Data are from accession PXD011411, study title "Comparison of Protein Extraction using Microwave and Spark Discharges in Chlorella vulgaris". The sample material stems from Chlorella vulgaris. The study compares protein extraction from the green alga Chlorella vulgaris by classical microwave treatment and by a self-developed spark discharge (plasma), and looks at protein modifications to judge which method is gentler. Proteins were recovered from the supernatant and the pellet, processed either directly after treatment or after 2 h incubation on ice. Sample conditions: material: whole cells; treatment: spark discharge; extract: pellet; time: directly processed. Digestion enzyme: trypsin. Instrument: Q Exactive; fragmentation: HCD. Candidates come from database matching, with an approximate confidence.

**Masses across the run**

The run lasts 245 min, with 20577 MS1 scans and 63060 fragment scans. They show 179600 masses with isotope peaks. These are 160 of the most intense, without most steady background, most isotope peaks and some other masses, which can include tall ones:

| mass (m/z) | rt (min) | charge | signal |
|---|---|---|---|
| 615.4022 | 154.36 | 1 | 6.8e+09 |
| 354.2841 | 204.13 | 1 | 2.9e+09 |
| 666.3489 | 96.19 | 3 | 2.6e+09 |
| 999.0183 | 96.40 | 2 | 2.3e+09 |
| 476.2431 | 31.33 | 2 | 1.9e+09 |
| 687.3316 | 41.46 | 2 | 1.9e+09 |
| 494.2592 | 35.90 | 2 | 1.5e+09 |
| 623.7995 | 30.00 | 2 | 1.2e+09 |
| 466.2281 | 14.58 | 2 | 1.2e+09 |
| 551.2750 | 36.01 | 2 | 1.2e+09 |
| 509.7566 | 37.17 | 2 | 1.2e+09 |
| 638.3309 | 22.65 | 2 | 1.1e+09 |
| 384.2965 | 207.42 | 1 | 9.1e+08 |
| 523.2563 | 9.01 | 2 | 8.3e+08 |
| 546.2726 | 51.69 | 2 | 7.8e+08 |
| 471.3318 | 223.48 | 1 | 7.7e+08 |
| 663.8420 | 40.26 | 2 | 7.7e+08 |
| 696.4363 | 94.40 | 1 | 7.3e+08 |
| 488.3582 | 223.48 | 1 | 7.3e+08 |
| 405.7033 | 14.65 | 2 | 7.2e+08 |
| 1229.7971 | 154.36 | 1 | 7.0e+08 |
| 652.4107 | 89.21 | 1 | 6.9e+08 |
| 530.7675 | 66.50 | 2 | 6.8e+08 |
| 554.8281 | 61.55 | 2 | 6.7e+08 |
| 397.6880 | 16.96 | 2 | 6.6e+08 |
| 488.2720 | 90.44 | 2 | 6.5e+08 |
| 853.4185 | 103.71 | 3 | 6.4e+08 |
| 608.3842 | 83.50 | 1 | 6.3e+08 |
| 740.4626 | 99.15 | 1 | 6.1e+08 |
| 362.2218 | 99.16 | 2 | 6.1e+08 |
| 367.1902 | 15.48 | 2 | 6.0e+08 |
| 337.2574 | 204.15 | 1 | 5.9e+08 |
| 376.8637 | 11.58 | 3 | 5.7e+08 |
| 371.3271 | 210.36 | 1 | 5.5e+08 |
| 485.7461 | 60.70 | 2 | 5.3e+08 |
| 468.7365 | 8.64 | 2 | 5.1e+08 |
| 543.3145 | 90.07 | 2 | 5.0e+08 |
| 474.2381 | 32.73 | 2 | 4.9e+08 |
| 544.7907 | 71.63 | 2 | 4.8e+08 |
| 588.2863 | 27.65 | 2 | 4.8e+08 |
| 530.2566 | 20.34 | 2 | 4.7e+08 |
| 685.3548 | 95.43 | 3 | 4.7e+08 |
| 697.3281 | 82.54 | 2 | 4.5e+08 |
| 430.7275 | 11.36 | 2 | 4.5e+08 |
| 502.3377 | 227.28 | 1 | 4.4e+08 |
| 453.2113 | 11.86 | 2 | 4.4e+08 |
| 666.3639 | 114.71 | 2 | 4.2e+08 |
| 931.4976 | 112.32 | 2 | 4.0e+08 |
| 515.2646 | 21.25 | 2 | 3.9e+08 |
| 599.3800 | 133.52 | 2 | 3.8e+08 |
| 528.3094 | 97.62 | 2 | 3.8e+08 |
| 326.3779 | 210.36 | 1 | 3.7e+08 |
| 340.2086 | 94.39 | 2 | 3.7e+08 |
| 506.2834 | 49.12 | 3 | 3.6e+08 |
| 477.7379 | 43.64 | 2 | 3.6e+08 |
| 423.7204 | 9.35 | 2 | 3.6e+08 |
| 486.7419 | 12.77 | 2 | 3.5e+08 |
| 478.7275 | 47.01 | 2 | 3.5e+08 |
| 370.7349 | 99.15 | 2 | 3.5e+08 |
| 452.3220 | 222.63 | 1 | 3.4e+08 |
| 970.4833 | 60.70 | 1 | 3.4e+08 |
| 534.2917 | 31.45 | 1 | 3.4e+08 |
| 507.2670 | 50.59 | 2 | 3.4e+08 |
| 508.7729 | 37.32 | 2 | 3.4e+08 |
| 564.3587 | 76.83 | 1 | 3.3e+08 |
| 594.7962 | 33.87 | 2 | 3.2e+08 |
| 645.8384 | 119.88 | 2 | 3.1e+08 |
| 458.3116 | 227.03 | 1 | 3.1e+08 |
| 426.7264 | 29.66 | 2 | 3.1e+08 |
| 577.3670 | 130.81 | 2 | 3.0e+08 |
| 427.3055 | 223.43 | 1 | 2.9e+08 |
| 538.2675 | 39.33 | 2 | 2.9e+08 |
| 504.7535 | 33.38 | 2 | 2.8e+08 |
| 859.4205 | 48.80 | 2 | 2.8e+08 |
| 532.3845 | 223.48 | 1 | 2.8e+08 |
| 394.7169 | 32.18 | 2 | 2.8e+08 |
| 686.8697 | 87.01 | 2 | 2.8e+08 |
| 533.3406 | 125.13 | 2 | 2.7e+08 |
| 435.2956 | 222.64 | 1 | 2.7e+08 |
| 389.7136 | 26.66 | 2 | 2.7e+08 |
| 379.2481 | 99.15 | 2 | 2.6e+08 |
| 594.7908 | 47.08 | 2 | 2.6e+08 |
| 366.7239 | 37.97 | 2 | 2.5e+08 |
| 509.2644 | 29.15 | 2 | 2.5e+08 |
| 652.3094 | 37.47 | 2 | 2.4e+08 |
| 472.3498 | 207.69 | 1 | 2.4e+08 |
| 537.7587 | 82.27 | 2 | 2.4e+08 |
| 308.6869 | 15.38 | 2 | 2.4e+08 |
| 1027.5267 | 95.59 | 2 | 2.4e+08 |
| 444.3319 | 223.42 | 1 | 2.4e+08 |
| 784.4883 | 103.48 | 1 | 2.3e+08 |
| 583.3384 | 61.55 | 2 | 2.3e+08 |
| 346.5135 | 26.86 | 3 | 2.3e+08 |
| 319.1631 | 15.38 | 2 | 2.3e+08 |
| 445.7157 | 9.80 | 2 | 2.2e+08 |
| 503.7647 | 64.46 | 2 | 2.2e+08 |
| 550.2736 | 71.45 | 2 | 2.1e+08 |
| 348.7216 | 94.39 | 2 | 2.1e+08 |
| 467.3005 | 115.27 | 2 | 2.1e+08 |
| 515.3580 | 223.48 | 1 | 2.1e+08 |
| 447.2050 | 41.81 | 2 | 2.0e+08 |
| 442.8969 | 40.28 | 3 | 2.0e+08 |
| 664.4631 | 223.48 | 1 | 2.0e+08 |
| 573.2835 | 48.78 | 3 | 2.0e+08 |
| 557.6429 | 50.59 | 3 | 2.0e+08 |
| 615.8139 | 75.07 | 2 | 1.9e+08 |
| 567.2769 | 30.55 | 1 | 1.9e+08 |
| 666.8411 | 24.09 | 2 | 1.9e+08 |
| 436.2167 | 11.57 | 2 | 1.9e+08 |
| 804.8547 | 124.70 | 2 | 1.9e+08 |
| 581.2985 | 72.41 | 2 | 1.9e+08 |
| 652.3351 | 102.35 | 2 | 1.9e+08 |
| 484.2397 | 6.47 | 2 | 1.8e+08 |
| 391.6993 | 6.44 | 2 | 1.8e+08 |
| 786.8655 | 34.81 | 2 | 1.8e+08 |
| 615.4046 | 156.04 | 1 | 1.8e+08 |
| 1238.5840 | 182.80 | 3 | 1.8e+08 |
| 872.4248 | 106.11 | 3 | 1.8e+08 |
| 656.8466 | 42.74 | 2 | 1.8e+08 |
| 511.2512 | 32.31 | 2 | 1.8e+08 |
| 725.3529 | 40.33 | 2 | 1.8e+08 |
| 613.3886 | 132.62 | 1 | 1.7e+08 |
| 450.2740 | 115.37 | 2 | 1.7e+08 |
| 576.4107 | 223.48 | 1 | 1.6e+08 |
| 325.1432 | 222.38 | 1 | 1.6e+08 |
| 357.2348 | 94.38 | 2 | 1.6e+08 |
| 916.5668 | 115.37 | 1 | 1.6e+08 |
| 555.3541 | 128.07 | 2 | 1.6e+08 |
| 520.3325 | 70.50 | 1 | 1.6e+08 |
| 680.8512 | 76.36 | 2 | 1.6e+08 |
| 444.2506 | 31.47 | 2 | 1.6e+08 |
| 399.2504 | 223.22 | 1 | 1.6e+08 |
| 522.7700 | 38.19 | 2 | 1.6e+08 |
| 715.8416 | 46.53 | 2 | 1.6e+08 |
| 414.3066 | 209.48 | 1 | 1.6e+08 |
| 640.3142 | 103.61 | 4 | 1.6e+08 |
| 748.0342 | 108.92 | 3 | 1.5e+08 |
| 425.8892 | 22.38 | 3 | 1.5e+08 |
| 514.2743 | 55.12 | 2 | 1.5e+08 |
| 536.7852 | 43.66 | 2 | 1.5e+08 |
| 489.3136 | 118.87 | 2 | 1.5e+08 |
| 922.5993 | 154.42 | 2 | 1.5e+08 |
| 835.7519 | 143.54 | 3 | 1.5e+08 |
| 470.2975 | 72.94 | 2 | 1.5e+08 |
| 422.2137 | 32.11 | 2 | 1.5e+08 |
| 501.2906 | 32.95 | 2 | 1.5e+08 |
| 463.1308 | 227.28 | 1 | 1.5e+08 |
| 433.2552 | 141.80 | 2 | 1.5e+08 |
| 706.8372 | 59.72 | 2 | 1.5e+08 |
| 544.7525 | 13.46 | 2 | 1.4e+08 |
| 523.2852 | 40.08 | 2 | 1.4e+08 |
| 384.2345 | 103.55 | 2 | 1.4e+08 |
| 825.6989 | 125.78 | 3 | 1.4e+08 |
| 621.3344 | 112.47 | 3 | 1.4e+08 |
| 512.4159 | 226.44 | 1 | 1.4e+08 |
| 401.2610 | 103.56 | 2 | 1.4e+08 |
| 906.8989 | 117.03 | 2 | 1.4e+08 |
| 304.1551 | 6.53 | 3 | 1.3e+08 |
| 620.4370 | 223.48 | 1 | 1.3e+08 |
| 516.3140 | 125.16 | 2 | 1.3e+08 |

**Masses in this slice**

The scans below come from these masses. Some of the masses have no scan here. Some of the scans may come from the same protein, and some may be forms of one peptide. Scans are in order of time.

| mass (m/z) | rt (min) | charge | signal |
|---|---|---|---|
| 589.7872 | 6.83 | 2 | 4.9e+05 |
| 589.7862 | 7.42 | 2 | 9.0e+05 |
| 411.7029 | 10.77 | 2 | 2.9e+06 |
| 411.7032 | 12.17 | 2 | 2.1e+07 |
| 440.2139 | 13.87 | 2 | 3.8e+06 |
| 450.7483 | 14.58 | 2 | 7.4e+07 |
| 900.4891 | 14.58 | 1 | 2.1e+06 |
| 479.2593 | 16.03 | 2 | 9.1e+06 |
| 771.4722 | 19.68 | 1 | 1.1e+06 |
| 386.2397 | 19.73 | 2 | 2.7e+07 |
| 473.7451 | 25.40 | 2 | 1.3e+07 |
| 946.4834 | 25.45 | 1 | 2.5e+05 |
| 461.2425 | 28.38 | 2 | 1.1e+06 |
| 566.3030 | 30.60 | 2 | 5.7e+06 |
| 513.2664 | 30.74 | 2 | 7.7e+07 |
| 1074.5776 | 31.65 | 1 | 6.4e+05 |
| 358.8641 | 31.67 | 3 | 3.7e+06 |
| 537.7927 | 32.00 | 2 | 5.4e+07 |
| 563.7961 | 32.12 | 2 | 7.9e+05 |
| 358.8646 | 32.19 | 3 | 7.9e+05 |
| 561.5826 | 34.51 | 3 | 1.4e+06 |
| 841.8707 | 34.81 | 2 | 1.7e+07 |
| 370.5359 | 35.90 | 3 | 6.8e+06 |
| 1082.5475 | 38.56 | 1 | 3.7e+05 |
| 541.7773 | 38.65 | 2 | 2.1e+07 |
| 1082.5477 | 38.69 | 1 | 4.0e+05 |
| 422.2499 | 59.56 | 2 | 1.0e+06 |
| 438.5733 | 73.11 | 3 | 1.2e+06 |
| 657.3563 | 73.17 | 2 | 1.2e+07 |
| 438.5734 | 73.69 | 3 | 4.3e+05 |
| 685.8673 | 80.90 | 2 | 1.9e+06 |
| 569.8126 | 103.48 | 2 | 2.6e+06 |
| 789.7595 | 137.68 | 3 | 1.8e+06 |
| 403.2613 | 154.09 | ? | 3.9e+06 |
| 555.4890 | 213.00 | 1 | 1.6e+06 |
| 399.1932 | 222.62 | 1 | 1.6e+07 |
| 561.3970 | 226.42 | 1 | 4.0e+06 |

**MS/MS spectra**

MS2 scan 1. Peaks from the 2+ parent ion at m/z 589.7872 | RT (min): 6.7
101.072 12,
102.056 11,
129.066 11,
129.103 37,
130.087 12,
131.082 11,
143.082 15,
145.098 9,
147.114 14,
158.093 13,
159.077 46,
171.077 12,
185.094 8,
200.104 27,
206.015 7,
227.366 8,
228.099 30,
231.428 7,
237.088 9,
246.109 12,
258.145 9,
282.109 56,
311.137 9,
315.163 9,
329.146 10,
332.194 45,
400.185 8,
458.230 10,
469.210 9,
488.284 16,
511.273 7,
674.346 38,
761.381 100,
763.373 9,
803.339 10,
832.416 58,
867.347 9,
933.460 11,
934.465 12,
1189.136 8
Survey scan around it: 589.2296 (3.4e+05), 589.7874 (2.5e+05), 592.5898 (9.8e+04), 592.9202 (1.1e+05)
Potential peptides:
  TGSTASGEGVGQK (confidence 99%)
From: Uncharacterized protein (D9Q98_005815, A0A9D4TWF4)
Peak identities:
  101.072 imm Q
  102.056 imm E
  129.103 y1-H2O
  130.087 y1-NH3
  131.082 a2
  147.114 y1
  159.077 b2
  228.099 b3-H2O
  246.109 b3
  258.145 y2-NH3
  315.163 y3-NH3
  329.146 b4-H2O
  332.194 y3
  400.185 b5-H2O
  458.230 y10-H2O^2
  488.284 y5
  674.346 y7
  761.381 y8
  832.416 y9
  933.460 y10
  934.465 y10+i

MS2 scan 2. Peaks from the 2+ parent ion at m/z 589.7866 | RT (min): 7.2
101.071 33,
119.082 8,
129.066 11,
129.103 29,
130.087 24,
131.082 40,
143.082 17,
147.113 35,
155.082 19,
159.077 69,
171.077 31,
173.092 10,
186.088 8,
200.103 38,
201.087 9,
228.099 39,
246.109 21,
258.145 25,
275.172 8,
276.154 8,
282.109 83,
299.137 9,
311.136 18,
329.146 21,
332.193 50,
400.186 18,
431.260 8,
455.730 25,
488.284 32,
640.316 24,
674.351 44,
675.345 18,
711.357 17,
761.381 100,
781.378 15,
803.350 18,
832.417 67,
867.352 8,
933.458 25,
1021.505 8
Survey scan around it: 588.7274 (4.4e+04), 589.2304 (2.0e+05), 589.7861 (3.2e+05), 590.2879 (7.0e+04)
Same precursor as scan 1. The peaks in common include that scan's b3, y1, y3, y5, y7, y8, y9 and y10.
Potential peptides:
  TGSTASGEGVGQK (confidence 99%)
From: Uncharacterized protein (D9Q98_005815, A0A9D4TWF4)
Peak identities:
  101.071 imm Q
  129.103 y1-H2O
  130.087 y1-NH3
  131.082 a2
  147.113 y1
  155.082 internal TA-H2O
  159.077 b2
  173.092 internal TA
  186.088 internal GQ
  228.099 b3-H2O
  246.109 b3
  258.145 y2-NH3
  275.172 y2
  329.146 b4-H2O
  332.193 y3
  400.186 b5-H2O
  431.260 y4
  488.284 y5
  674.351 y7
  761.381 y8
  832.417 y9
  933.458 y10

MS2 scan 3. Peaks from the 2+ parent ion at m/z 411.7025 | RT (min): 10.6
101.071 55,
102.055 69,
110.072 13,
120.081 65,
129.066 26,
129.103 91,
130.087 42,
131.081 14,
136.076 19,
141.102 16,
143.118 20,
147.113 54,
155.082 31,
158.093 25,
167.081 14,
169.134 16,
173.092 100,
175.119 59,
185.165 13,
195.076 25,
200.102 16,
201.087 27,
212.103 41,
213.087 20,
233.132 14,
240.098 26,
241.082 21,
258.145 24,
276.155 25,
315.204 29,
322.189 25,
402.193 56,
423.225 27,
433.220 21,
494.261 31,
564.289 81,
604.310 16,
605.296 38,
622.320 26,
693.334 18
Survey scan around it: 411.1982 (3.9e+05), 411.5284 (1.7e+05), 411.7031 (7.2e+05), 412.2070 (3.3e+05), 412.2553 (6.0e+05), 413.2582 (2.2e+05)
Potential peptides:
  AEQAFEK (confidence 99%)
From: Uncharacterized protein (D9Q98_005815, A0A9D4TWF4)
Peak identities:
  101.071 imm Q
  102.055 imm E
  120.081 imm F
  129.103 y1-H2O
  130.087 y1-NH3
  147.113 y1
  173.092 a2
  201.087 b2
  258.145 y2-H2O
  276.155 y2
  423.225 y3
  494.261 y4
  604.310 y5-H2O
  605.296 y5-NH3
  622.320 y5

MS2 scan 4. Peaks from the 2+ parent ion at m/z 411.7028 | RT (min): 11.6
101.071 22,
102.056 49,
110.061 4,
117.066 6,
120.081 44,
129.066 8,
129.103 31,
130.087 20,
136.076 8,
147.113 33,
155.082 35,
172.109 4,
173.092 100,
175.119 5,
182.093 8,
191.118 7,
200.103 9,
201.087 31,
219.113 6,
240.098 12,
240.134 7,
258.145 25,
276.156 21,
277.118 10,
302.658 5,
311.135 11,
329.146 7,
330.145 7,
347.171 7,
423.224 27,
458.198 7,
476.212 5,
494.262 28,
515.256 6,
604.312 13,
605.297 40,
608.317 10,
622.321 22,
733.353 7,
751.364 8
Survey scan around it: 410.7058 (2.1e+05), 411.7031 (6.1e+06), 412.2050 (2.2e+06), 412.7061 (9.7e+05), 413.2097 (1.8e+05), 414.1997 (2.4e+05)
Same precursor as scan 3. The peaks in common include scan 3's b2, y1, y2, y3, y4 and y5.
Potential peptides:
  AEQAFEK (confidence 99%)
From: Uncharacterized protein (D9Q98_005815, A0A9D4TWF4)
Peak identities:
  101.071 imm Q
  102.056 imm E
  120.081 imm F
  129.103 y1-H2O
  130.087 y1-NH3
  147.113 y1
  172.109 internal QA-CO
  173.092 a2
  191.118 internal AF-CO
  200.103 internal QA
  201.087 b2
  219.113 internal AF
  258.145 y2-H2O
  276.156 y2
  277.118 internal FE
  302.658 y5-H2O^2
  311.135 b3-H2O
  329.146 b3
  347.171 internal QAF
  423.224 y3
  476.212 internal EQAF
  494.262 y4
  604.312 y5-H2O
  605.297 y5-NH3
  622.321 y5
  733.353 y6-H2O
  751.364 y6

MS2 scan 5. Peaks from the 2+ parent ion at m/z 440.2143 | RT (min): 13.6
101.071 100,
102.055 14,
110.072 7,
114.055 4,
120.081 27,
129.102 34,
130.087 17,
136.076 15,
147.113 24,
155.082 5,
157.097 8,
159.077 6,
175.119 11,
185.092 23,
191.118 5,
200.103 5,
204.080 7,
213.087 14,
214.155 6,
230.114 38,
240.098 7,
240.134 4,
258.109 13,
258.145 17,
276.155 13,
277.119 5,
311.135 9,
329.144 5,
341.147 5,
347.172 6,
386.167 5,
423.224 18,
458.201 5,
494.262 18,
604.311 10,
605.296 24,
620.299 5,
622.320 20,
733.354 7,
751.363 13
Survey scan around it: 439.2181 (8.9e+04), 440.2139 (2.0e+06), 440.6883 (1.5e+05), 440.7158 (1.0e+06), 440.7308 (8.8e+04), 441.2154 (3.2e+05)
Against scan 4, the neutral mass is about 57.02 Da heavier. The peaks in common include scan 4's y1, y2, y3, y4, y5 and y6. Shifted by that mass: that scan's b2 to 258.109, b3 to 386.167.
Potential peptides:
  (+57.02)-AEQAFEK (confidence 85%)
From: Uncharacterized protein (D9Q98_005815, A0A9D4TWF4)
Peak identities:
  101.071 a1
  102.055 imm E
  120.081 imm F
  129.102 y1-H2O
  130.087 y1-NH3
  147.113 y1
  200.103 internal QA
  230.114 a2
  240.098 b2-H2O
  258.109 b2
  258.145 y2-H2O
  276.155 y2
  277.119 internal FE
  311.135 internal EQA-H2O
  329.144 internal EQA
  347.172 internal QAF
  386.167 b3
  423.224 y3
  494.262 y4
  604.311 y5-H2O
  605.296 y5-NH3
  622.320 y5
  733.354 y6-H2O
  751.363 y6

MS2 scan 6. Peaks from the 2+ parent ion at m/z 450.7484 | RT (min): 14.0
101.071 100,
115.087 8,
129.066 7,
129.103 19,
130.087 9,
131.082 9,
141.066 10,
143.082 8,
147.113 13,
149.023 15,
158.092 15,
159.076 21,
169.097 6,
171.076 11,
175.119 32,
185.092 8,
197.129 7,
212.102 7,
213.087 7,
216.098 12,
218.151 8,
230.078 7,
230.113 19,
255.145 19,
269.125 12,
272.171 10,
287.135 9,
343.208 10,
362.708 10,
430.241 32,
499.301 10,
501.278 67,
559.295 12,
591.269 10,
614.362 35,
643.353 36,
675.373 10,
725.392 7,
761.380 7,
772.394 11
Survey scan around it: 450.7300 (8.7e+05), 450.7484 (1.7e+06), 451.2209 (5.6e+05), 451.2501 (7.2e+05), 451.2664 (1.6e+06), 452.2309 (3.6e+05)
Potential peptides:
  ASQIASAPR (confidence 99%)
From: Photosystem I iron-sulfur center (psaC, P56301)
Peak identities:
  101.071 imm Q
  131.082 a2
  141.066 b2-H2O
  158.092 y1-NH3
  159.076 b2
  169.097 internal AP
  175.119 y1
  212.102 internal ASA-H2O
  216.098 internal SQ
  230.113 internal ASA
  255.145 y2-NH3
  269.125 b3-H2O
  272.171 y2
  287.135 b3
  343.208 y3
  362.708 y7-H2O^2
  430.241 y4
  501.278 y5
  614.362 y6
  725.392 y7-NH3

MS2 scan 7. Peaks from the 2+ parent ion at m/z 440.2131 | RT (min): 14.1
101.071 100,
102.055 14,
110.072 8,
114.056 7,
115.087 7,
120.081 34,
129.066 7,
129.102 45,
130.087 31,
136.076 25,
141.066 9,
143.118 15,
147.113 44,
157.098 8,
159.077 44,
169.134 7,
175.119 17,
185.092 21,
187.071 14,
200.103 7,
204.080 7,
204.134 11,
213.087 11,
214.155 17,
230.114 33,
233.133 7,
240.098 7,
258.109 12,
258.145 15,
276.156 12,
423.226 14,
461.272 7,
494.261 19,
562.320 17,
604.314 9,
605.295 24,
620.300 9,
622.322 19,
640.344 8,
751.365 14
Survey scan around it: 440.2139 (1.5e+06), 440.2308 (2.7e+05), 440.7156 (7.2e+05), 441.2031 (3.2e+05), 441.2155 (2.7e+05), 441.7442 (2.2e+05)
Same precursor as scan 5. Shared peaks include scan 5's b2, y1, y2, y3, y4, y5 and y6.
Potential peptides:
  (+57.02)-AEQAFEK (confidence 85%)
From: Uncharacterized protein (D9Q98_005815, A0A9D4TWF4)
Peak identities:
  101.071 a1
  102.055 imm E
  120.081 imm F
  129.066 b1
  129.102 y1-H2O
  130.087 y1-NH3
  147.113 y1
  200.103 internal QA
  230.114 a2
  240.098 b2-H2O
  258.109 b2
  258.145 y2-H2O
  276.156 y2
  423.226 y3
  494.261 y4
  604.314 y5-H2O
  605.295 y5-NH3
  622.322 y5
  751.365 y6

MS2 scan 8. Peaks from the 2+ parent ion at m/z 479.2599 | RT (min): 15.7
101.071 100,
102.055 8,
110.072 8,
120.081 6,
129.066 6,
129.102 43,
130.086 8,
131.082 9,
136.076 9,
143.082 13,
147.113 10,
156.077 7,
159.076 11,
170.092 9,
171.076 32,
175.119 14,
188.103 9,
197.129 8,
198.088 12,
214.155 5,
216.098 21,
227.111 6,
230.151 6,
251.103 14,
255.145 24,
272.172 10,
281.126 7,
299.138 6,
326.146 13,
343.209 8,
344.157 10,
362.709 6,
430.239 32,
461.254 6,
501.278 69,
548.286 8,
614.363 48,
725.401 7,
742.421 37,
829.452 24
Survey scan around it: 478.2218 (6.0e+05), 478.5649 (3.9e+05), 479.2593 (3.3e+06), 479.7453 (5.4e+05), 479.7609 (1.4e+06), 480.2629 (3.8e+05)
Against scan 6, the neutral mass is about 57.02 Da heavier. Shared peaks include scan 6's y1, y2, y3, y4, y5 and y6. Moved by the same mass: scan 6's b2 to 216.098, b3 to 344.157.
Potential peptides:
  (+57.02)-ASQIASAPR (confidence 90%)
From: Photosystem I iron-sulfur center (psaC, P56301)
Peak identities:
  101.071 a1
  129.066 b1
  131.082 internal AS-CO
  159.076 internal AS
  175.119 y1
  188.103 a2
  198.088 b2-H2O
  216.098 b2
  255.145 y2-NH3
  272.172 y2
  326.146 b3-H2O
  343.209 y3
  344.157 b3
  362.709 y7-H2O^2
  430.239 y4
  501.278 y5
  614.363 y6
  725.401 y7-NH3
  742.421 y7
  829.452 y8

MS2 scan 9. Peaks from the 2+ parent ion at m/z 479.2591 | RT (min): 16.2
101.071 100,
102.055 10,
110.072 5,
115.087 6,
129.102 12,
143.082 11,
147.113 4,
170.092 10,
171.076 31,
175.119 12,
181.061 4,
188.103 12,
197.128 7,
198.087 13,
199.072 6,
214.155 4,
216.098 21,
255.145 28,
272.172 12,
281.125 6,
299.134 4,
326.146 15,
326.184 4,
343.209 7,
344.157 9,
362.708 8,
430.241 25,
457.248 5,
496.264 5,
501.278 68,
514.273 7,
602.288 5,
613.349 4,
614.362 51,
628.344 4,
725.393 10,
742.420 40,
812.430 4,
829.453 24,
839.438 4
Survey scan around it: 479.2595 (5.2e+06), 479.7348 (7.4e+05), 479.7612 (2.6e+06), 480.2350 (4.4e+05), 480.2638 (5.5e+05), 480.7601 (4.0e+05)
The same precursor as scan 8. Recurring here: scan 8's y1, y2, y3, y4, y5, y6, y7 and y8.
Potential peptides:
  (+57.02)-ASQIASAPR (confidence 90%)
From: Photosystem I iron-sulfur center (psaC, P56301)
Peak identities:
  101.071 a1
  175.119 y1
  188.103 a2
  198.087 b2-H2O
  216.098 b2
  255.145 y2-NH3
  272.172 y2
  326.146 b3-H2O
  326.184 y3-NH3
  343.209 y3
  344.157 b3
  362.708 y7-H2O^2
  430.241 y4
  501.278 y5
  614.362 y6
  725.393 y7-NH3
  742.420 y7
  812.430 y8-NH3
  829.453 y8

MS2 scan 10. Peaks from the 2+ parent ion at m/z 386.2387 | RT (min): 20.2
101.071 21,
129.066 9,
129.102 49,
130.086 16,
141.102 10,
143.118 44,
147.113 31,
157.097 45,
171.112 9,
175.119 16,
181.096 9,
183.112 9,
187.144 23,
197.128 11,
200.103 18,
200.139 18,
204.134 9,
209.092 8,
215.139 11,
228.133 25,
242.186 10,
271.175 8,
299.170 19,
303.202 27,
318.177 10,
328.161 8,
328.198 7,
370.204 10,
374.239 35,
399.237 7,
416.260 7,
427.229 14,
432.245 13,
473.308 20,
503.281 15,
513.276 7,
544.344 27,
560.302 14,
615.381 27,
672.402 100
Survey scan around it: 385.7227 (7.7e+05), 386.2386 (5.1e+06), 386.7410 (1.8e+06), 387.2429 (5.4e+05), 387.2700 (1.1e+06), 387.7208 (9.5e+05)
Potential peptides:
  VGAAVAGVK (confidence 99%)
From: Uncharacterized protein (D9Q98_005815, A0A9D4TWF4)
Peak identities:
  101.071 internal GA-CO
  129.066 internal GA
  129.102 a2
  130.086 y1-NH3
  143.118 internal AV-CO
  147.113 y1
  157.097 b2
  171.112 internal AV
  200.103 internal GAA
  200.139 a3
  228.133 b3
  271.175 a4
  299.170 b4
  303.202 y3
  374.239 y4
  473.308 y5
  544.344 y6
  615.381 y7
  672.402 y8

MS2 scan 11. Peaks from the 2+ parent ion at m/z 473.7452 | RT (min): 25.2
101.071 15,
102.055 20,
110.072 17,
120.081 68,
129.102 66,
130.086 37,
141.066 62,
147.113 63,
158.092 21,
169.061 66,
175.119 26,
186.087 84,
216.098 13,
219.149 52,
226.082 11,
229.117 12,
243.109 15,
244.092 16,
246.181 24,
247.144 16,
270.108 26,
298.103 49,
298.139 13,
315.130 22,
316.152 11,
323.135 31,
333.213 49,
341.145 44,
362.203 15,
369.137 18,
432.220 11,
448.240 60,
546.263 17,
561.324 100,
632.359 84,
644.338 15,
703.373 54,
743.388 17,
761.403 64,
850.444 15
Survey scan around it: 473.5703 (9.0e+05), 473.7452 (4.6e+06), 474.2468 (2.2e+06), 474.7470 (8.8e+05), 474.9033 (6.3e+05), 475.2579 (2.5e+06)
Potential peptides:
  ANEALDSVK (confidence 99%)
From: Uncharacterized protein (D9Q98_005815, A0A9D4TWF4)
Peak identities:
  102.055 imm E
  129.102 y1-H2O
  130.086 y1-NH3
  147.113 y1
  158.092 a2
  169.061 b2-NH3
  186.087 b2
  216.098 internal NE-CO
  226.082 internal NE-H2O
  229.117 internal LD
  244.092 internal NE
  246.181 y2
  298.103 b3-NH3
  298.139 internal LDS-H2O
  315.130 b3
  316.152 internal LDS
  333.213 y3
  369.137 b4-NH3
  448.240 y4
  561.324 y5
  632.359 y6
  743.388 y7-H2O
  761.403 y7

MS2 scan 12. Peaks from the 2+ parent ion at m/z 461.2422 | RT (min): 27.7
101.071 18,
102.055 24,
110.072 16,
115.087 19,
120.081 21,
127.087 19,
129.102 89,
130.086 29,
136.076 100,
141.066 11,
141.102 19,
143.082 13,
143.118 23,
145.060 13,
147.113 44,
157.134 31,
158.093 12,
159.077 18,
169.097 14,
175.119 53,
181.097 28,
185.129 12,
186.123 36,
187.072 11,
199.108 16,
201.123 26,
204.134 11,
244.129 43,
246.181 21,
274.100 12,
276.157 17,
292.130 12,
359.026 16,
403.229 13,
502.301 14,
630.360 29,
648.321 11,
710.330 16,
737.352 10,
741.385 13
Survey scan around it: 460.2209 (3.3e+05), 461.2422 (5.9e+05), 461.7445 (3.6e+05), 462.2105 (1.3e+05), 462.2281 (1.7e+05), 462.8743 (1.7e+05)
Potential peptides:
  YQQVLDR (confidence 75%)
From: Protein kinase domain-containing protein (D9Q98_002700, A0A9D4YZD2), if the peptide is right
Peak identities:
  101.071 imm Q
  136.076 imm Y
  158.093 y1-NH3
  175.119 y1
  292.130 b2
  403.229 y3
  502.301 y4
  630.360 y5
  741.385 y6-NH3

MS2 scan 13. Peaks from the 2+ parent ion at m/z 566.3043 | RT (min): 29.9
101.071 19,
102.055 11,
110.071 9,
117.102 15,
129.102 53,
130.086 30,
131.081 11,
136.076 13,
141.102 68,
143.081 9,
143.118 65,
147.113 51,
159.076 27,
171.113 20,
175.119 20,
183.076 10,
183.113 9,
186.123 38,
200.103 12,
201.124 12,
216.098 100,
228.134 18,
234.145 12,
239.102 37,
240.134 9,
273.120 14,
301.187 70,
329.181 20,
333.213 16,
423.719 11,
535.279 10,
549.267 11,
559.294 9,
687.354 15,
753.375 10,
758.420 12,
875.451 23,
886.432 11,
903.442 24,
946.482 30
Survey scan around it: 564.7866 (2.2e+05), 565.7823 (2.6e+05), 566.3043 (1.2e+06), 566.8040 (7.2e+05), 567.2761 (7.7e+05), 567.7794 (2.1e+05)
Potential peptides:
  (+57.02)-KANEALDSVK (confidence 65%)
  K(+57.02)ANEALDSVK (confidence 25%)
From: Uncharacterized protein (D9Q98_005815, A0A9D4TWF4)
Peak identities, taking the likeliest candidate:
  102.055 imm E
  129.102 y1-H2O
  130.086 y1-NH3
  147.113 y1
  186.123 b1
  240.134 b2-NH3
  333.213 y3
  875.451 y8
  886.432 b8
  946.482 y9

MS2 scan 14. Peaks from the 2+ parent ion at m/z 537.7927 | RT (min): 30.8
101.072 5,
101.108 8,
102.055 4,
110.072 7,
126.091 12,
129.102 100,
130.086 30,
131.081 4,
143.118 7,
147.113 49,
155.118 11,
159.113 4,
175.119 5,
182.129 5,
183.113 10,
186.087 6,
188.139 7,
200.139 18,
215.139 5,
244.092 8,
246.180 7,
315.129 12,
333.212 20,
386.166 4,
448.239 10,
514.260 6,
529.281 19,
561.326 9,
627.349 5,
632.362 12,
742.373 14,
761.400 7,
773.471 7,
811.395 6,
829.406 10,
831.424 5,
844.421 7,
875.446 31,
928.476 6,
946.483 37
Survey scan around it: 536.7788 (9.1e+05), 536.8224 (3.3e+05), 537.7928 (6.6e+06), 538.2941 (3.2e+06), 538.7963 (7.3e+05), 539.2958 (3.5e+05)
Relative to scan 11, this peptide measures about 128.09 Da heavier. Recurring here: scan 11's y1, y2, y3, y4, y5, y6 and y7.
Potential peptides:
  KANEALDSVK (confidence 99%)
From: Uncharacterized protein (D9Q98_005815, A0A9D4TWF4)
Peak identities:
  101.108 a1
  102.055 imm E
  129.102 y1-H2O
  130.086 y1-NH3
  147.113 y1
  182.129 b2-H2O
  183.113 b2-NH3
  186.087 internal AN
  200.139 b2
  244.092 internal NE
  246.180 y2
  315.129 internal ANE
  333.212 y3
  386.166 internal ANEA
  448.239 y4
  514.260 b5
  529.281 precursor-NH3^2
  561.326 y5
  627.349 b6
  632.362 y6
  742.373 b7
  761.400 y7
  811.395 b8-H2O
  829.406 b8
  875.446 y8
  928.476 b9
  946.483 y9

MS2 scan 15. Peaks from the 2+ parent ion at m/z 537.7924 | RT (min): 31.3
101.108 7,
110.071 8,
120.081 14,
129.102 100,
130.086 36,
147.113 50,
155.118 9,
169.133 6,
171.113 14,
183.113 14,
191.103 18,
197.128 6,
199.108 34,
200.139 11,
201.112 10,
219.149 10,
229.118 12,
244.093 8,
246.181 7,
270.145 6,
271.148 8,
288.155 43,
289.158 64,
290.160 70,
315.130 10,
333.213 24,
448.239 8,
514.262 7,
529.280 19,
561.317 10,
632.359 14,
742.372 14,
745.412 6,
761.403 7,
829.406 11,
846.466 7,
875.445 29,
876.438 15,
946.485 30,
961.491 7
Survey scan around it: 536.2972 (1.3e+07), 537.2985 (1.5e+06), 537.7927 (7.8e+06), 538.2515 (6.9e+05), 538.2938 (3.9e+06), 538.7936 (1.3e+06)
The same precursor as scan 14. The peaks in common include that scan's y1, y2, y3, y4, y6, y7, y8 and y9.
Potential peptides:
  KANEALDSVK (confidence 99%)
From: Uncharacterized protein (D9Q98_005815, A0A9D4TWF4)
Peak identities:
  101.108 a1
  129.102 y1-H2O
  130.086 y1-NH3
  147.113 y1
  183.113 b2-NH3
  200.139 b2
  246.181 y2
  315.130 internal ANE
  333.213 y3
  448.239 y4
  514.262 b5
  529.280 precursor-NH3^2
  632.359 y6
  742.372 b7
  761.403 y7
  829.406 b8
  875.445 y8
  946.485 y9

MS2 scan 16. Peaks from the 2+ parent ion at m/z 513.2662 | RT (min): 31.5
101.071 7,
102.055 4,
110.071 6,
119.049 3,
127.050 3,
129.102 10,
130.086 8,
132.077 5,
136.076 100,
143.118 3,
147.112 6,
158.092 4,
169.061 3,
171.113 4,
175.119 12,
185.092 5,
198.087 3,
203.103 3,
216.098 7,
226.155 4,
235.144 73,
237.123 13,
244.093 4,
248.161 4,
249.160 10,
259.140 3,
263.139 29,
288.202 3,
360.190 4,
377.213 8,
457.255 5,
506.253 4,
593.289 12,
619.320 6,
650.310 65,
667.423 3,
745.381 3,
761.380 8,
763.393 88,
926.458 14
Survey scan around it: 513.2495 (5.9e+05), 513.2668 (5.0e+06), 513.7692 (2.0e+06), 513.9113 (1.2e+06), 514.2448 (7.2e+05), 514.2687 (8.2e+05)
Potential peptides:
  VYLGSETTR (confidence 99%)
From: Photosystem I iron-sulfur center (psaC, P56301)
Peak identities:
  102.055 imm E
  136.076 imm Y
  143.118 internal LG-CO
  158.092 y1-NH3
  171.113 internal LG
  175.119 y1
  185.092 internal TT-H2O
  203.103 internal TT
  235.144 a2
  259.140 y2-NH3
  263.139 b2
  360.190 y3-NH3
  377.213 y3
  506.253 y4
  593.289 y5
  650.310 y6
  745.381 y7-H2O
  763.393 y7
  926.458 y8

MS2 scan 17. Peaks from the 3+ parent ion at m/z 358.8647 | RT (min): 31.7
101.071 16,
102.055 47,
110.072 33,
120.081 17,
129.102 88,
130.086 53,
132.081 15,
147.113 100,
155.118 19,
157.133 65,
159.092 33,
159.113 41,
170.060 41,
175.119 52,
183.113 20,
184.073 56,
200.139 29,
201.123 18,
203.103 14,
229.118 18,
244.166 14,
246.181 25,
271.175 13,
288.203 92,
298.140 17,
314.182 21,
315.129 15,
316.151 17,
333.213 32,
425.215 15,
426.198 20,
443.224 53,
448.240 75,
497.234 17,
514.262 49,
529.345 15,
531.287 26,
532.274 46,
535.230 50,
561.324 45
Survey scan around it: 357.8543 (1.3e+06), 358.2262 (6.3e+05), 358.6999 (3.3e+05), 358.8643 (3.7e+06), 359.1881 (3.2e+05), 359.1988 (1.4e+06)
Same neutral mass as scan 14, in a different charge state. Recurring here: scan 14's b2, b5, y1, y2, y3, y4 and y5.
Potential peptides:
  KANEALDSVK (confidence 99%)
From: Uncharacterized protein (D9Q98_005815, A0A9D4TWF4)
Peak identities:
  102.055 imm E
  129.102 y1-H2O
  130.086 y1-NH3
  147.113 y1
  183.113 b2-NH3
  200.139 b2
  246.181 y2
  298.140 internal LDS-H2O
  314.182 b3
  315.129 internal ANE
  316.151 internal LDS
  333.213 y3
  425.215 b4-H2O
  426.198 b4-NH3
  443.224 b4
  448.240 y4
  497.234 b5-NH3
  514.262 b5
  561.324 y5

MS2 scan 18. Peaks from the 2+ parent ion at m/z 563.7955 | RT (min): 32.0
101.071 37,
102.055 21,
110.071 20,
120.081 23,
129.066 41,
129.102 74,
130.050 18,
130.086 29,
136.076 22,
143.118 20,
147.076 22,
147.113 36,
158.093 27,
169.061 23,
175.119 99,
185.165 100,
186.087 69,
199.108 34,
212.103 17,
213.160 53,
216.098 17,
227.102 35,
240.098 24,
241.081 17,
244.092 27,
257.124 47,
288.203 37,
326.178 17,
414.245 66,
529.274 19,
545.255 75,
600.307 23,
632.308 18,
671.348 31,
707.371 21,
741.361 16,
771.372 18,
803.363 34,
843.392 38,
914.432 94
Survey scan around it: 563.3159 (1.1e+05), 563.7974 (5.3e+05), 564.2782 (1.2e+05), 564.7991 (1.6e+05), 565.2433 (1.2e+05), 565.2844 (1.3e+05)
Potential peptides:
  VLAGDAADAPAR (confidence 99%)
From: legumain (D9Q98_000490, A0A9D4TYG6)
Peak identities:
  158.093 y1-NH3
  175.119 y1
  185.165 a2
  213.160 b2
  244.092 internal AGD
  326.178 y3-NH3
  414.245 y4
  529.274 y5
  600.307 y6
  671.348 y7
  843.392 y9
  914.432 y10

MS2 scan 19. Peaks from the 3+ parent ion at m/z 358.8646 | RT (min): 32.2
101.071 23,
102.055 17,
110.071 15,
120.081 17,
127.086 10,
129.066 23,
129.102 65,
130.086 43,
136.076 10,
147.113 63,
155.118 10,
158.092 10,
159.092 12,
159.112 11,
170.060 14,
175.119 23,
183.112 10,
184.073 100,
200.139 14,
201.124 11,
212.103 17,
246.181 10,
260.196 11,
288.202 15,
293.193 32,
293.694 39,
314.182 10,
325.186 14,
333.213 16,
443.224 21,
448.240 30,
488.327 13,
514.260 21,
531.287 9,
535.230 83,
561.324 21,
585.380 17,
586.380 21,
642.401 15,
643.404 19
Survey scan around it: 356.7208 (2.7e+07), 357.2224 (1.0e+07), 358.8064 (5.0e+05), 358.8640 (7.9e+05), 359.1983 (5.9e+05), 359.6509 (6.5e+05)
The same precursor as scan 17. Shared peaks include that scan's b3, b4, b5, y1, y2, y3, y4 and y5.
Potential peptides:
  KANEALDSVK (confidence 99%)
From: Uncharacterized protein (D9Q98_005815, A0A9D4TWF4)
Peak identities:
  102.055 imm E
  129.102 y1-H2O
  130.086 y1-NH3
  147.113 y1
  183.112 b2-NH3
  200.139 b2
  246.181 y2
  314.182 b3
  333.213 y3
  443.224 b4
  448.240 y4
  514.260 b5
  561.324 y5

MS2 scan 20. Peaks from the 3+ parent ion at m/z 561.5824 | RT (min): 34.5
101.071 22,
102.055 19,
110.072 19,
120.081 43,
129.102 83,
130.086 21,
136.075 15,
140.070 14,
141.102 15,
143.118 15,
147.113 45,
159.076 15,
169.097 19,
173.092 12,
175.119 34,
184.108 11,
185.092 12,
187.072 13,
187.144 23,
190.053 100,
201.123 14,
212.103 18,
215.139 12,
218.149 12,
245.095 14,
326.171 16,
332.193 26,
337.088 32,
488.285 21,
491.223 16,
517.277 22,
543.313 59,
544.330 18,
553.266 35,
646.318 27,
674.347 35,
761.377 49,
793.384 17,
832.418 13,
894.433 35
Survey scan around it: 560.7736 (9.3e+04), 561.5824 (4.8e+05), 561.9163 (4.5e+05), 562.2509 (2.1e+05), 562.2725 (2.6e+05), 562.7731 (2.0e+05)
Compared with scan 1, the neutral mass is about 504.17 Da heavier. Recurring here: that scan's y1, y3, y5, y7, y8 and y9.
Potential peptides:
  (+42.01)-M(+15.99)M(+15.99)PATGSTASGEGVGQK (confidence 99%)
From: Uncharacterized protein (D9Q98_005815, A0A9D4TWF4)
Peak identities:
  101.071 imm Q
  102.055 imm E
  129.102 y1-H2O
  130.086 y1-NH3
  147.113 y1
  190.053 b1
  332.193 y3
  337.088 b2
  488.285 y5
  674.347 y7
  761.377 y8
  832.418 y9

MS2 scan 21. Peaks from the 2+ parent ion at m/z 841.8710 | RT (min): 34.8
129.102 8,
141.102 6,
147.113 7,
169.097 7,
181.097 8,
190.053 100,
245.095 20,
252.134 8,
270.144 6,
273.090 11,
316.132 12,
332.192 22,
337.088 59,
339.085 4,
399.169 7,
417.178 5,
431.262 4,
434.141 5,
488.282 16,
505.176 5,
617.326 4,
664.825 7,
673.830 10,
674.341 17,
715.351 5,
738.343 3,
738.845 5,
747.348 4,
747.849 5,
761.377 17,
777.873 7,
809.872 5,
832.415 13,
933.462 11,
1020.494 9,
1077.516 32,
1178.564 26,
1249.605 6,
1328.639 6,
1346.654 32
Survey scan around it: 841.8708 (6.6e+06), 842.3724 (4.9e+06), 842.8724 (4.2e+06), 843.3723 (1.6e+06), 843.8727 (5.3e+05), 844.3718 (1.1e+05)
The same neutral mass as scan 20, in a different charge state and at about the same time. Recurring here: that scan's b1, b2, y1, y3, y5, y7, y8 and y9.
Potential peptides:
  (+42.01)-M(+15.99)M(+15.99)PATGSTASGEGVGQK (confidence 99%)
From: Uncharacterized protein (D9Q98_005815, A0A9D4TWF4)
Peak identities:
  129.102 y1-H2O
  141.102 internal PA-CO
  147.113 y1
  169.097 internal PA
  190.053 b1
  245.095 internal M(+15.99)P
  252.134 internal PAT-H2O
  270.144 internal PAT
  273.090 b2-CH4SO
  316.132 internal M(+15.99)PA
  332.192 y3
  337.088 b2
  417.178 internal M(+15.99)PAT
  431.262 y4
  434.141 b3
  488.282 y5
  505.176 b4
  617.326 y6
  664.825 y15-H2O^2
  673.830 y15^2
  674.341 y7
  715.351 y16-CH4SO^2
  738.343 y16-H2O^2
  738.845 y16-H2O^2+i
  747.348 y16^2
  747.849 y16^2+i
  761.377 y8
  809.872 precursor-CH4SO^2
  832.415 y9
  933.462 y10
  1020.494 y11
  1077.516 y12
  1178.564 y13
  1249.605 y14
  1328.639 y15-H2O
  1346.654 y15

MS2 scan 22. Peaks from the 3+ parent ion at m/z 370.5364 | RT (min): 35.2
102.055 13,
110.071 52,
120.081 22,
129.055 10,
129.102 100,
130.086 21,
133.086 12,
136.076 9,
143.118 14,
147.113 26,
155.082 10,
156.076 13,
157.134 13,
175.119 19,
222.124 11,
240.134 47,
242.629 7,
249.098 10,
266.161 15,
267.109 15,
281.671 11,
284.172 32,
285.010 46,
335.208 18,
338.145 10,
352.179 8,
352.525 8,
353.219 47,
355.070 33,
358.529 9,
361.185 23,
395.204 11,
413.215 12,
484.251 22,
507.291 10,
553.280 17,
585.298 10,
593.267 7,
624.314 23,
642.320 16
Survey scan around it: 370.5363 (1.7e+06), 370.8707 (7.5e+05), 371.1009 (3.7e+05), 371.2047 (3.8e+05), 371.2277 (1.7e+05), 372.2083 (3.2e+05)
Potential peptides:
  EKIPGTAEHK (confidence 99%)
From: Uncharacterized protein (D9Q98_005815, A0A9D4TWF4)
Peak identities:
  102.055 a1
  110.071 imm H
  129.102 y1-H2O
  130.086 y1-NH3
  147.113 y1
  155.082 internal PG
  240.134 b2-H2O
  242.629 y4^2
  249.098 internal EH-H2O
  266.161 y2-H2O
  267.109 internal EH
  284.172 y2
  338.145 internal AEH
  353.219 b3-H2O
  361.185 y7-H2O^2
  395.204 y3-H2O
  413.215 y3
  484.251 y4
  507.291 b5-H2O
  585.298 y5
  593.267 internal PGTAEH
  624.314 y6-H2O
  642.320 y6

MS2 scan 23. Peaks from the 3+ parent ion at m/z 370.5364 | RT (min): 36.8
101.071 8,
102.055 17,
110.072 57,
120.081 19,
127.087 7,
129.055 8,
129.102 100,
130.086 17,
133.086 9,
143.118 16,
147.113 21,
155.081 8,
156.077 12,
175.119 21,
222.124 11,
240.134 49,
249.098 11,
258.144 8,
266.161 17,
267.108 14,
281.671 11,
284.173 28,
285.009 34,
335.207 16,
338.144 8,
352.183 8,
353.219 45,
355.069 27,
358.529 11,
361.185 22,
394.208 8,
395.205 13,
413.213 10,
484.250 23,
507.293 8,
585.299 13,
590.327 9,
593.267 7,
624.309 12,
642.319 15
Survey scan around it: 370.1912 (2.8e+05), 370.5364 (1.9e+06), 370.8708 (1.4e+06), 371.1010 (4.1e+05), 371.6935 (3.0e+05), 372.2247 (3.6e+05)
The same precursor as scan 22, but 2 min later. Recurring here: scan 22's y1, y2, y3, y4, y5 and y6.
Potential peptides:
  EKIPGTAEHK (confidence 99%)
From: Uncharacterized protein (D9Q98_005815, A0A9D4TWF4)
Peak identities:
  102.055 a1
  110.072 imm H
  127.087 internal PG-CO
  129.102 y1-H2O
  130.086 y1-NH3
  147.113 y1
  155.081 internal PG
  240.134 b2-H2O
  249.098 internal EH-H2O
  258.144 b2
  266.161 y2-H2O
  267.108 internal EH
  284.173 y2
  338.144 internal AEH
  353.219 b3-H2O
  361.185 y7-H2O^2
  395.205 y3-H2O
  413.213 y3
  484.250 y4
  507.293 b5-H2O
  585.299 y5
  593.267 internal PGTAEH
  624.309 y6-H2O
  642.319 y6

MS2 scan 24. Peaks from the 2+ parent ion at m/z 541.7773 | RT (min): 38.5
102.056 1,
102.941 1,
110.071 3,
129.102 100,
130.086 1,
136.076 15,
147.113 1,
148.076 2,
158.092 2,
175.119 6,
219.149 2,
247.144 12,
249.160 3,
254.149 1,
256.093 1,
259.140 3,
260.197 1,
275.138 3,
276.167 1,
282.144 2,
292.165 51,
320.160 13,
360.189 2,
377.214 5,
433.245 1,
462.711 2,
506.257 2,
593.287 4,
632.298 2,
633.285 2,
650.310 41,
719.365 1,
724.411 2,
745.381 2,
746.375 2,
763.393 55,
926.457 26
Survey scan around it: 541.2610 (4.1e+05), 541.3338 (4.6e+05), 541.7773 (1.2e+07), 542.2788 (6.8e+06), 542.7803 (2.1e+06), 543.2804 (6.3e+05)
Compared with scan 16, the neutral mass is about 57.02 Da heavier. The peaks in common include scan 16's y1, y3, y4, y5, y6, y7 and y8. Moved by the same mass: scan 16's b2 to 320.160.
Potential peptides:
  (+57.02)-VYLGSETTR (confidence 85%)
From: Photosystem I iron-sulfur center (psaC, P56301)
Peak identities:
  102.056 imm E
  129.102 a1
  136.076 imm Y
  158.092 y1-NH3
  175.119 y1
  259.140 y2-NH3
  276.167 y2
  292.165 a2
  320.160 b2
  360.189 y3-NH3
  377.214 y3
  433.245 b3
  506.257 y4
  593.287 y5
  632.298 y6-H2O
  633.285 y6-NH3
  650.310 y6
  745.381 y7-H2O
  763.393 y7
  926.457 y8

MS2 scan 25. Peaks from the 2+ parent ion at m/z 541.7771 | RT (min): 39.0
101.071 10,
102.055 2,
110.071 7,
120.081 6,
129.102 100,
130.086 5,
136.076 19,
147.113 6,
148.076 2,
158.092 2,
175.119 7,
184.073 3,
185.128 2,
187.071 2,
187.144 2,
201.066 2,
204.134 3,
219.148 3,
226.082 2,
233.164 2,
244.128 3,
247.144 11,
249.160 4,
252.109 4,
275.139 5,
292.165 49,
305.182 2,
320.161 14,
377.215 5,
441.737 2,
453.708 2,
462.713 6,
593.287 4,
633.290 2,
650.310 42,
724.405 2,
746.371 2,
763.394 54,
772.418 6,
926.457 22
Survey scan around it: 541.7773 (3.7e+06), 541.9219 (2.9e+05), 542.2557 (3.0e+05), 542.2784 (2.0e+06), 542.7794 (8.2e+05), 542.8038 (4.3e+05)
Same precursor as scan 24. Recurring here: that scan's b2, y1, y3, y5, y6, y7 and y8.
Potential peptides:
  (+57.02)-VYLGSETTR (confidence 85%)
From: Photosystem I iron-sulfur center (psaC, P56301)
Peak identities:
  102.055 imm E
  129.102 a1
  136.076 imm Y
  158.092 y1-NH3
  175.119 y1
  292.165 a2
  320.161 b2
  377.215 y3
  593.287 y5
  633.290 y6-NH3
  650.310 y6
  746.371 y7-NH3
  763.394 y7
  926.457 y8

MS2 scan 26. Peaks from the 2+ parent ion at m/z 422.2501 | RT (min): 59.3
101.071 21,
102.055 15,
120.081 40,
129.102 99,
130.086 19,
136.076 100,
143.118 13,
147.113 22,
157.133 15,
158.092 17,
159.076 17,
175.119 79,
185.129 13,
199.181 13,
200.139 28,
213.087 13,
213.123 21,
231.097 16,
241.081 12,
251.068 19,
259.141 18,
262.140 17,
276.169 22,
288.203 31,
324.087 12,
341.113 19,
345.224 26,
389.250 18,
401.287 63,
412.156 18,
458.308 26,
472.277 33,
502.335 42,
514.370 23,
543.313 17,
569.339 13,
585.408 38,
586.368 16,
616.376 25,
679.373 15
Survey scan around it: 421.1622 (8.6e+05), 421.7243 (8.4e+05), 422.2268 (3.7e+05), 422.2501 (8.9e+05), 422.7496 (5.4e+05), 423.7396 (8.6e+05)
Potential peptides:
  EEALLLR (confidence 90%)
From: Protein kinase domain-containing protein (D9Q98_002700, A0A9D4YZD2)
Peak identities:
  102.055 a1
  158.092 y1-NH3
  175.119 y1
  231.097 a2
  241.081 b2-H2O
  288.203 y2
  401.287 y3
  514.370 y4
  585.408 y5

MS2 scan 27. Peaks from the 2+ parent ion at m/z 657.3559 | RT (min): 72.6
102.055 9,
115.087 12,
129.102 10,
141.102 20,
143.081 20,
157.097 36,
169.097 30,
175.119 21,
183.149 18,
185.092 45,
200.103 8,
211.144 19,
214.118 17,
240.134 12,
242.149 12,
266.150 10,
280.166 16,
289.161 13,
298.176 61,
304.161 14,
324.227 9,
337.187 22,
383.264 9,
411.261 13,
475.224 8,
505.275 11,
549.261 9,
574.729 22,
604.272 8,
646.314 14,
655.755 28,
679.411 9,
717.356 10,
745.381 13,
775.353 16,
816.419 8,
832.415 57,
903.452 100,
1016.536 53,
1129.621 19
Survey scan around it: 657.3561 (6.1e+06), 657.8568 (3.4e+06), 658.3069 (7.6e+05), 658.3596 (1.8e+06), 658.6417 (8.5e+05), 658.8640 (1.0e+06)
Potential peptides:
  SPLLASVNVEER (confidence 99%)
From: FAS1 domain-containing protein (D9Q98_006800, A0A9D4TJ17)
Peak identities:
  102.055 imm E
  157.097 a2
  175.119 y1
  183.149 internal PL-CO
  185.092 b2
  211.144 internal PL
  214.118 internal VN
  280.166 b3-H2O
  298.176 b3
  304.161 y2
  324.227 internal PLL
  383.264 a4
  411.261 b4
  646.314 y5
  745.381 y6
  832.415 y7
  903.452 y8
  1016.536 y9
  1129.621 y10

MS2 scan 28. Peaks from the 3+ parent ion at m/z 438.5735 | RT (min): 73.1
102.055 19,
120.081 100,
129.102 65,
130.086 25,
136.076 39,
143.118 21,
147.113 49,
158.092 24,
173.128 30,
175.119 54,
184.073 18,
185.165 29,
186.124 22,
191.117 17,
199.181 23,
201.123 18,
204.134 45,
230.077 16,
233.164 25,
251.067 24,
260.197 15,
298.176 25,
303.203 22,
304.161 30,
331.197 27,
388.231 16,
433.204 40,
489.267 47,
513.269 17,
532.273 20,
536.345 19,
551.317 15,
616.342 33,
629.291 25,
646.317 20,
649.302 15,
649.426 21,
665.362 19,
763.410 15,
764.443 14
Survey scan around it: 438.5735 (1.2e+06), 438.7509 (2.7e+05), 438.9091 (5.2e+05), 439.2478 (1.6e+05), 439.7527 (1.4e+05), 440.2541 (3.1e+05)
Same neutral mass as scan 27, in a different charge state. The peaks in common include scan 27's b3, y1, y2 and y5.
Potential peptides:
  SPLLASVNVEER (confidence 99%)
From: FAS1 domain-containing protein (D9Q98_006800, A0A9D4TJ17)
Peak identities:
  102.055 imm E
  158.092 y1-NH3
  175.119 y1
  298.176 b3
  304.161 y2
  433.204 y3
  532.273 y4
  551.317 b6-H2O
  629.291 y5-NH3
  646.317 y5

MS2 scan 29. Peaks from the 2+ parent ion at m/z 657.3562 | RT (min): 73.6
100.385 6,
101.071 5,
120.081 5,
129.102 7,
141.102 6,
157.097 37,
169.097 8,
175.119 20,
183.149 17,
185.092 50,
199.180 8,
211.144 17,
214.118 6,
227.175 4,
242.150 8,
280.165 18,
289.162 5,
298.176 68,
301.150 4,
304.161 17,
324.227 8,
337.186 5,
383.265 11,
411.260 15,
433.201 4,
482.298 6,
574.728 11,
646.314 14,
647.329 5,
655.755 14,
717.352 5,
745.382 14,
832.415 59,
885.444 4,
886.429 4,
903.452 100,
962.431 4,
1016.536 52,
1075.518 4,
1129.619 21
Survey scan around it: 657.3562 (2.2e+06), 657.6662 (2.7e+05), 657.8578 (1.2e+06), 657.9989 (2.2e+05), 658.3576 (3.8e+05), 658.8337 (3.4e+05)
Same precursor as scan 27. Shared peaks include scan 27's y1, y2, y5, y6, y7, y8, y9 and y10.
Potential peptides:
  SPLLASVNVEER (confidence 99%)
From: FAS1 domain-containing protein (D9Q98_006800, A0A9D4TJ17)
Peak identities:
  157.097 a2
  175.119 y1
  183.149 internal PL-CO
  185.092 b2
  199.180 internal LL-CO
  211.144 internal PL
  214.118 internal VN
  227.175 internal LL
  280.165 b3-H2O
  298.176 b3
  301.150 internal SVN
  304.161 y2
  324.227 internal PLL
  383.265 a4
  411.260 b4
  433.201 y3
  482.298 b5
  646.314 y5
  745.382 y6
  832.415 y7
  885.444 y8-H2O
  886.429 y8-NH3
  903.452 y8
  1016.536 y9
  1129.619 y10

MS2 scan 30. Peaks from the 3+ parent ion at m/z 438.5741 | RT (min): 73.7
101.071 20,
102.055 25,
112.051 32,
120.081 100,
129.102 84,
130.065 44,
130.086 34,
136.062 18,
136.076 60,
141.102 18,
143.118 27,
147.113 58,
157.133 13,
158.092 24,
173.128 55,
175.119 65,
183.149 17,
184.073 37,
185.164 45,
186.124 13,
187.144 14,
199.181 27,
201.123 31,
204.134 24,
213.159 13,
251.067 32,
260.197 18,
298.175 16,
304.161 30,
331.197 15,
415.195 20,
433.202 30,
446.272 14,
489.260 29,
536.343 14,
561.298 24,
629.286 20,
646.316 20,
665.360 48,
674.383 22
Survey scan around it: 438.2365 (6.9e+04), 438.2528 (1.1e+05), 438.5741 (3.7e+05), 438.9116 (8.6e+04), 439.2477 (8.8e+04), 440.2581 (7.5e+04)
Same precursor as scan 28. The peaks in common include that scan's b3, y1, y2, y3 and y5.
Potential peptides:
  SPLLASVNVEER (confidence 90%)
From: FAS1 domain-containing protein (D9Q98_006800, A0A9D4TJ17)
Peak identities:
  102.055 imm E
  158.092 y1-NH3
  175.119 y1
  298.175 b3
  304.161 y2
  415.195 y3-H2O
  433.202 y3
  629.286 y5-NH3
  646.316 y5

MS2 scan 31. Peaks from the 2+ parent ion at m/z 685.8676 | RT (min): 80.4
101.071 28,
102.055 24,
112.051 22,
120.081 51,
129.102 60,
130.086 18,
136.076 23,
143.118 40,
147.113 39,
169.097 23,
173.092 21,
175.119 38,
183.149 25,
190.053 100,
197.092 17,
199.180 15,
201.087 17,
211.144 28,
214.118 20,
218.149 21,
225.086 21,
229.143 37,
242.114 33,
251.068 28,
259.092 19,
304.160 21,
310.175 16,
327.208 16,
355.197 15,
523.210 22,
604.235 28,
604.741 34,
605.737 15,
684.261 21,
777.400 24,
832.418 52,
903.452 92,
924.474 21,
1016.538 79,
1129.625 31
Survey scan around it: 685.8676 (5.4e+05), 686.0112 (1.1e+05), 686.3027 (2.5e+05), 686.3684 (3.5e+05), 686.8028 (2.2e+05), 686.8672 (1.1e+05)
Relative to scan 30, this peptide measures about 57.02 Da heavier. The peaks in common include that scan's y1 and y2. Moved by the same mass: that scan's b3 to 355.197.
Potential peptides:
  (+57.02)-SPLLASVNVEER (confidence 50%)
From: FAS1 domain-containing protein (D9Q98_006800, A0A9D4TJ17), if the peptide is right
Peak identities:
  102.055 imm E
  175.119 y1
  214.118 a2
  242.114 b2
  304.160 y2
  355.197 b3
  832.418 y7
  903.452 y8
  1016.538 y9
  1129.625 y10

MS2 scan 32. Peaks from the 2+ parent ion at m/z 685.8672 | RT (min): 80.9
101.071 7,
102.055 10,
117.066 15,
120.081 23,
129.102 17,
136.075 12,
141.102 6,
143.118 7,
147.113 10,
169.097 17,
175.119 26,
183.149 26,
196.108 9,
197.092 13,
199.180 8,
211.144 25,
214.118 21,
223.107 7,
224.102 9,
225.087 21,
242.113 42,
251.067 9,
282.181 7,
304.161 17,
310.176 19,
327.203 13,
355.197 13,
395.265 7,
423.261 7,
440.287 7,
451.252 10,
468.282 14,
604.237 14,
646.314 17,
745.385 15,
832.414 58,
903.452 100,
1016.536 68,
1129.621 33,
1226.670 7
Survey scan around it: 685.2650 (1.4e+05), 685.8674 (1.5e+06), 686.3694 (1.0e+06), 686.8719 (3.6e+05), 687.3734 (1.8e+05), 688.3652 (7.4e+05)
Relative to scan 30, the neutral mass is about 57.02 Da heavier. The peaks in common include that scan's y1, y2 and y5. Moved by the same mass: scan 30's b3 to 355.197.
Potential peptides:
  (+57.02)-SPLLASVNVEER (confidence 80%)
From: FAS1 domain-containing protein (D9Q98_006800, A0A9D4TJ17), if the peptide is right
Peak identities:
  102.055 imm E
  117.066 a1
  175.119 y1
  183.149 internal PL-CO
  211.144 internal PL
  214.118 a2
  224.102 b2-H2O
  242.113 b2
  304.161 y2
  327.203 a3
  355.197 b3
  395.265 internal PLLA
  440.287 a4
  468.282 b4
  646.314 y5
  745.385 y6
  832.414 y7
  903.452 y8
  1016.536 y9
  1129.621 y10
  1226.670 y11

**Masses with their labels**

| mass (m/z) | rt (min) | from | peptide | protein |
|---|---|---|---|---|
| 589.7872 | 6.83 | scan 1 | TGSTASGEGVGQK | Uncharacterized protein (A0A9D4TWF4) |
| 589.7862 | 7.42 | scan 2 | TGSTASGEGVGQK | Uncharacterized protein (A0A9D4TWF4) |
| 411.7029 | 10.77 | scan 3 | AEQAFEK | Uncharacterized protein (A0A9D4TWF4) |
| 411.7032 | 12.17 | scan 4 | AEQAFEK | Uncharacterized protein (A0A9D4TWF4) |
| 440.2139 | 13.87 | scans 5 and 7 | (+57.02)-AEQAFEK | Uncharacterized protein (A0A9D4TWF4) |
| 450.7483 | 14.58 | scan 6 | ASQIASAPR | psaC |
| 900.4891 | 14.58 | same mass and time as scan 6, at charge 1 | ASQIASAPR | psaC |
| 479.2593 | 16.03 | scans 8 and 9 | (+57.02)-ASQIASAPR | psaC |
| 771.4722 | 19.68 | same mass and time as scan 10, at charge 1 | VGAAVAGVK | Uncharacterized protein (A0A9D4TWF4) |
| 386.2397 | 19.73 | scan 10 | VGAAVAGVK | Uncharacterized protein (A0A9D4TWF4) |
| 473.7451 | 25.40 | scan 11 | ANEALDSVK | Uncharacterized protein (A0A9D4TWF4) |
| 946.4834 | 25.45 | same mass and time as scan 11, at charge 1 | ANEALDSVK | Uncharacterized protein (A0A9D4TWF4) |
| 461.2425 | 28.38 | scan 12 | YQQVLDR (uncertain) | Protein kinase domain-containing protein (A0A9D4YZD2), if the peptide is right |
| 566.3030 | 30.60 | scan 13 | (+57.02)-KANEALDSVK (site uncertain) | Uncharacterized protein (A0A9D4TWF4) |
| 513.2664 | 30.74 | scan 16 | VYLGSETTR | psaC |
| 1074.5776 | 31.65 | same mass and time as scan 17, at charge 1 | KANEALDSVK | Uncharacterized protein (A0A9D4TWF4) |
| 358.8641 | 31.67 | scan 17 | KANEALDSVK | Uncharacterized protein (A0A9D4TWF4) |
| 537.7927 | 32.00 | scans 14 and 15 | KANEALDSVK | Uncharacterized protein (A0A9D4TWF4) |
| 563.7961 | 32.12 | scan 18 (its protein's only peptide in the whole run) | VLAGDAADAPAR | legumain (A0A9D4TYG6) (rests on one peptide) |
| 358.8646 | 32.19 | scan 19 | KANEALDSVK | Uncharacterized protein (A0A9D4TWF4) |
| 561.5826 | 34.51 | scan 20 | (+42.01)-M(+15.99)M(+15.99)PATGSTASGEGVGQK | Uncharacterized protein (A0A9D4TWF4) |
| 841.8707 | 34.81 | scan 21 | (+42.01)-M(+15.99)M(+15.99)PATGSTASGEGVGQK | Uncharacterized protein (A0A9D4TWF4) |
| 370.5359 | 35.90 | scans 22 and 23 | EKIPGTAEHK | Uncharacterized protein (A0A9D4TWF4) |
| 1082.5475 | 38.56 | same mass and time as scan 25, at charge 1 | (+57.02)-VYLGSETTR | psaC |
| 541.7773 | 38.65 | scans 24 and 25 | (+57.02)-VYLGSETTR | psaC |
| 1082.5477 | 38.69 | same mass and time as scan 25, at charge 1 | (+57.02)-VYLGSETTR | psaC |
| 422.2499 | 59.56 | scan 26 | EEALLLR | Protein kinase domain-containing protein (A0A9D4YZD2) |
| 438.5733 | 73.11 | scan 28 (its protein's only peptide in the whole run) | SPLLASVNVEER | FAS1 domain-containing protein (A0A9D4TJ17) (rests on one peptide) |
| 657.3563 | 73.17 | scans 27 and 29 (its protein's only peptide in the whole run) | SPLLASVNVEER | FAS1 domain-containing protein (A0A9D4TJ17) (rests on one peptide) |
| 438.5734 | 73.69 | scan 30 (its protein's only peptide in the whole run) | SPLLASVNVEER | FAS1 domain-containing protein (A0A9D4TJ17) (rests on one peptide) |
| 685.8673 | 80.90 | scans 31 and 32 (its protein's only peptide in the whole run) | (+57.02)-SPLLASVNVEER (uncertain) | FAS1 domain-containing protein (A0A9D4TJ17), if the peptide is right (rests on one peptide) |
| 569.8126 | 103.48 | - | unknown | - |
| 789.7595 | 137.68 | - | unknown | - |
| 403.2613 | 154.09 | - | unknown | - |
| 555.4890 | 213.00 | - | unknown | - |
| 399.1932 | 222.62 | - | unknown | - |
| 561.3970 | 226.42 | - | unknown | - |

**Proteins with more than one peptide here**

- Scans 1, 2, 3, 4, 5, 7, 10, 11, 13, 14, 15, 17, 19, 20, 21, 22 and 23: 7 peptides of Uncharacterized protein (D9Q98_005815, A0A9D4TWF4). These scans cover residues 1-17, 21-30, 69-75, 123-132 and 179-187 of its 203 residues.
- Scans 6, 8, 9, 16, 24 and 25: 2 peptides of Photosystem I iron-sulfur center (psaC, P56301). These scans cover residues 36-44 and 67-75 of its 81 residues.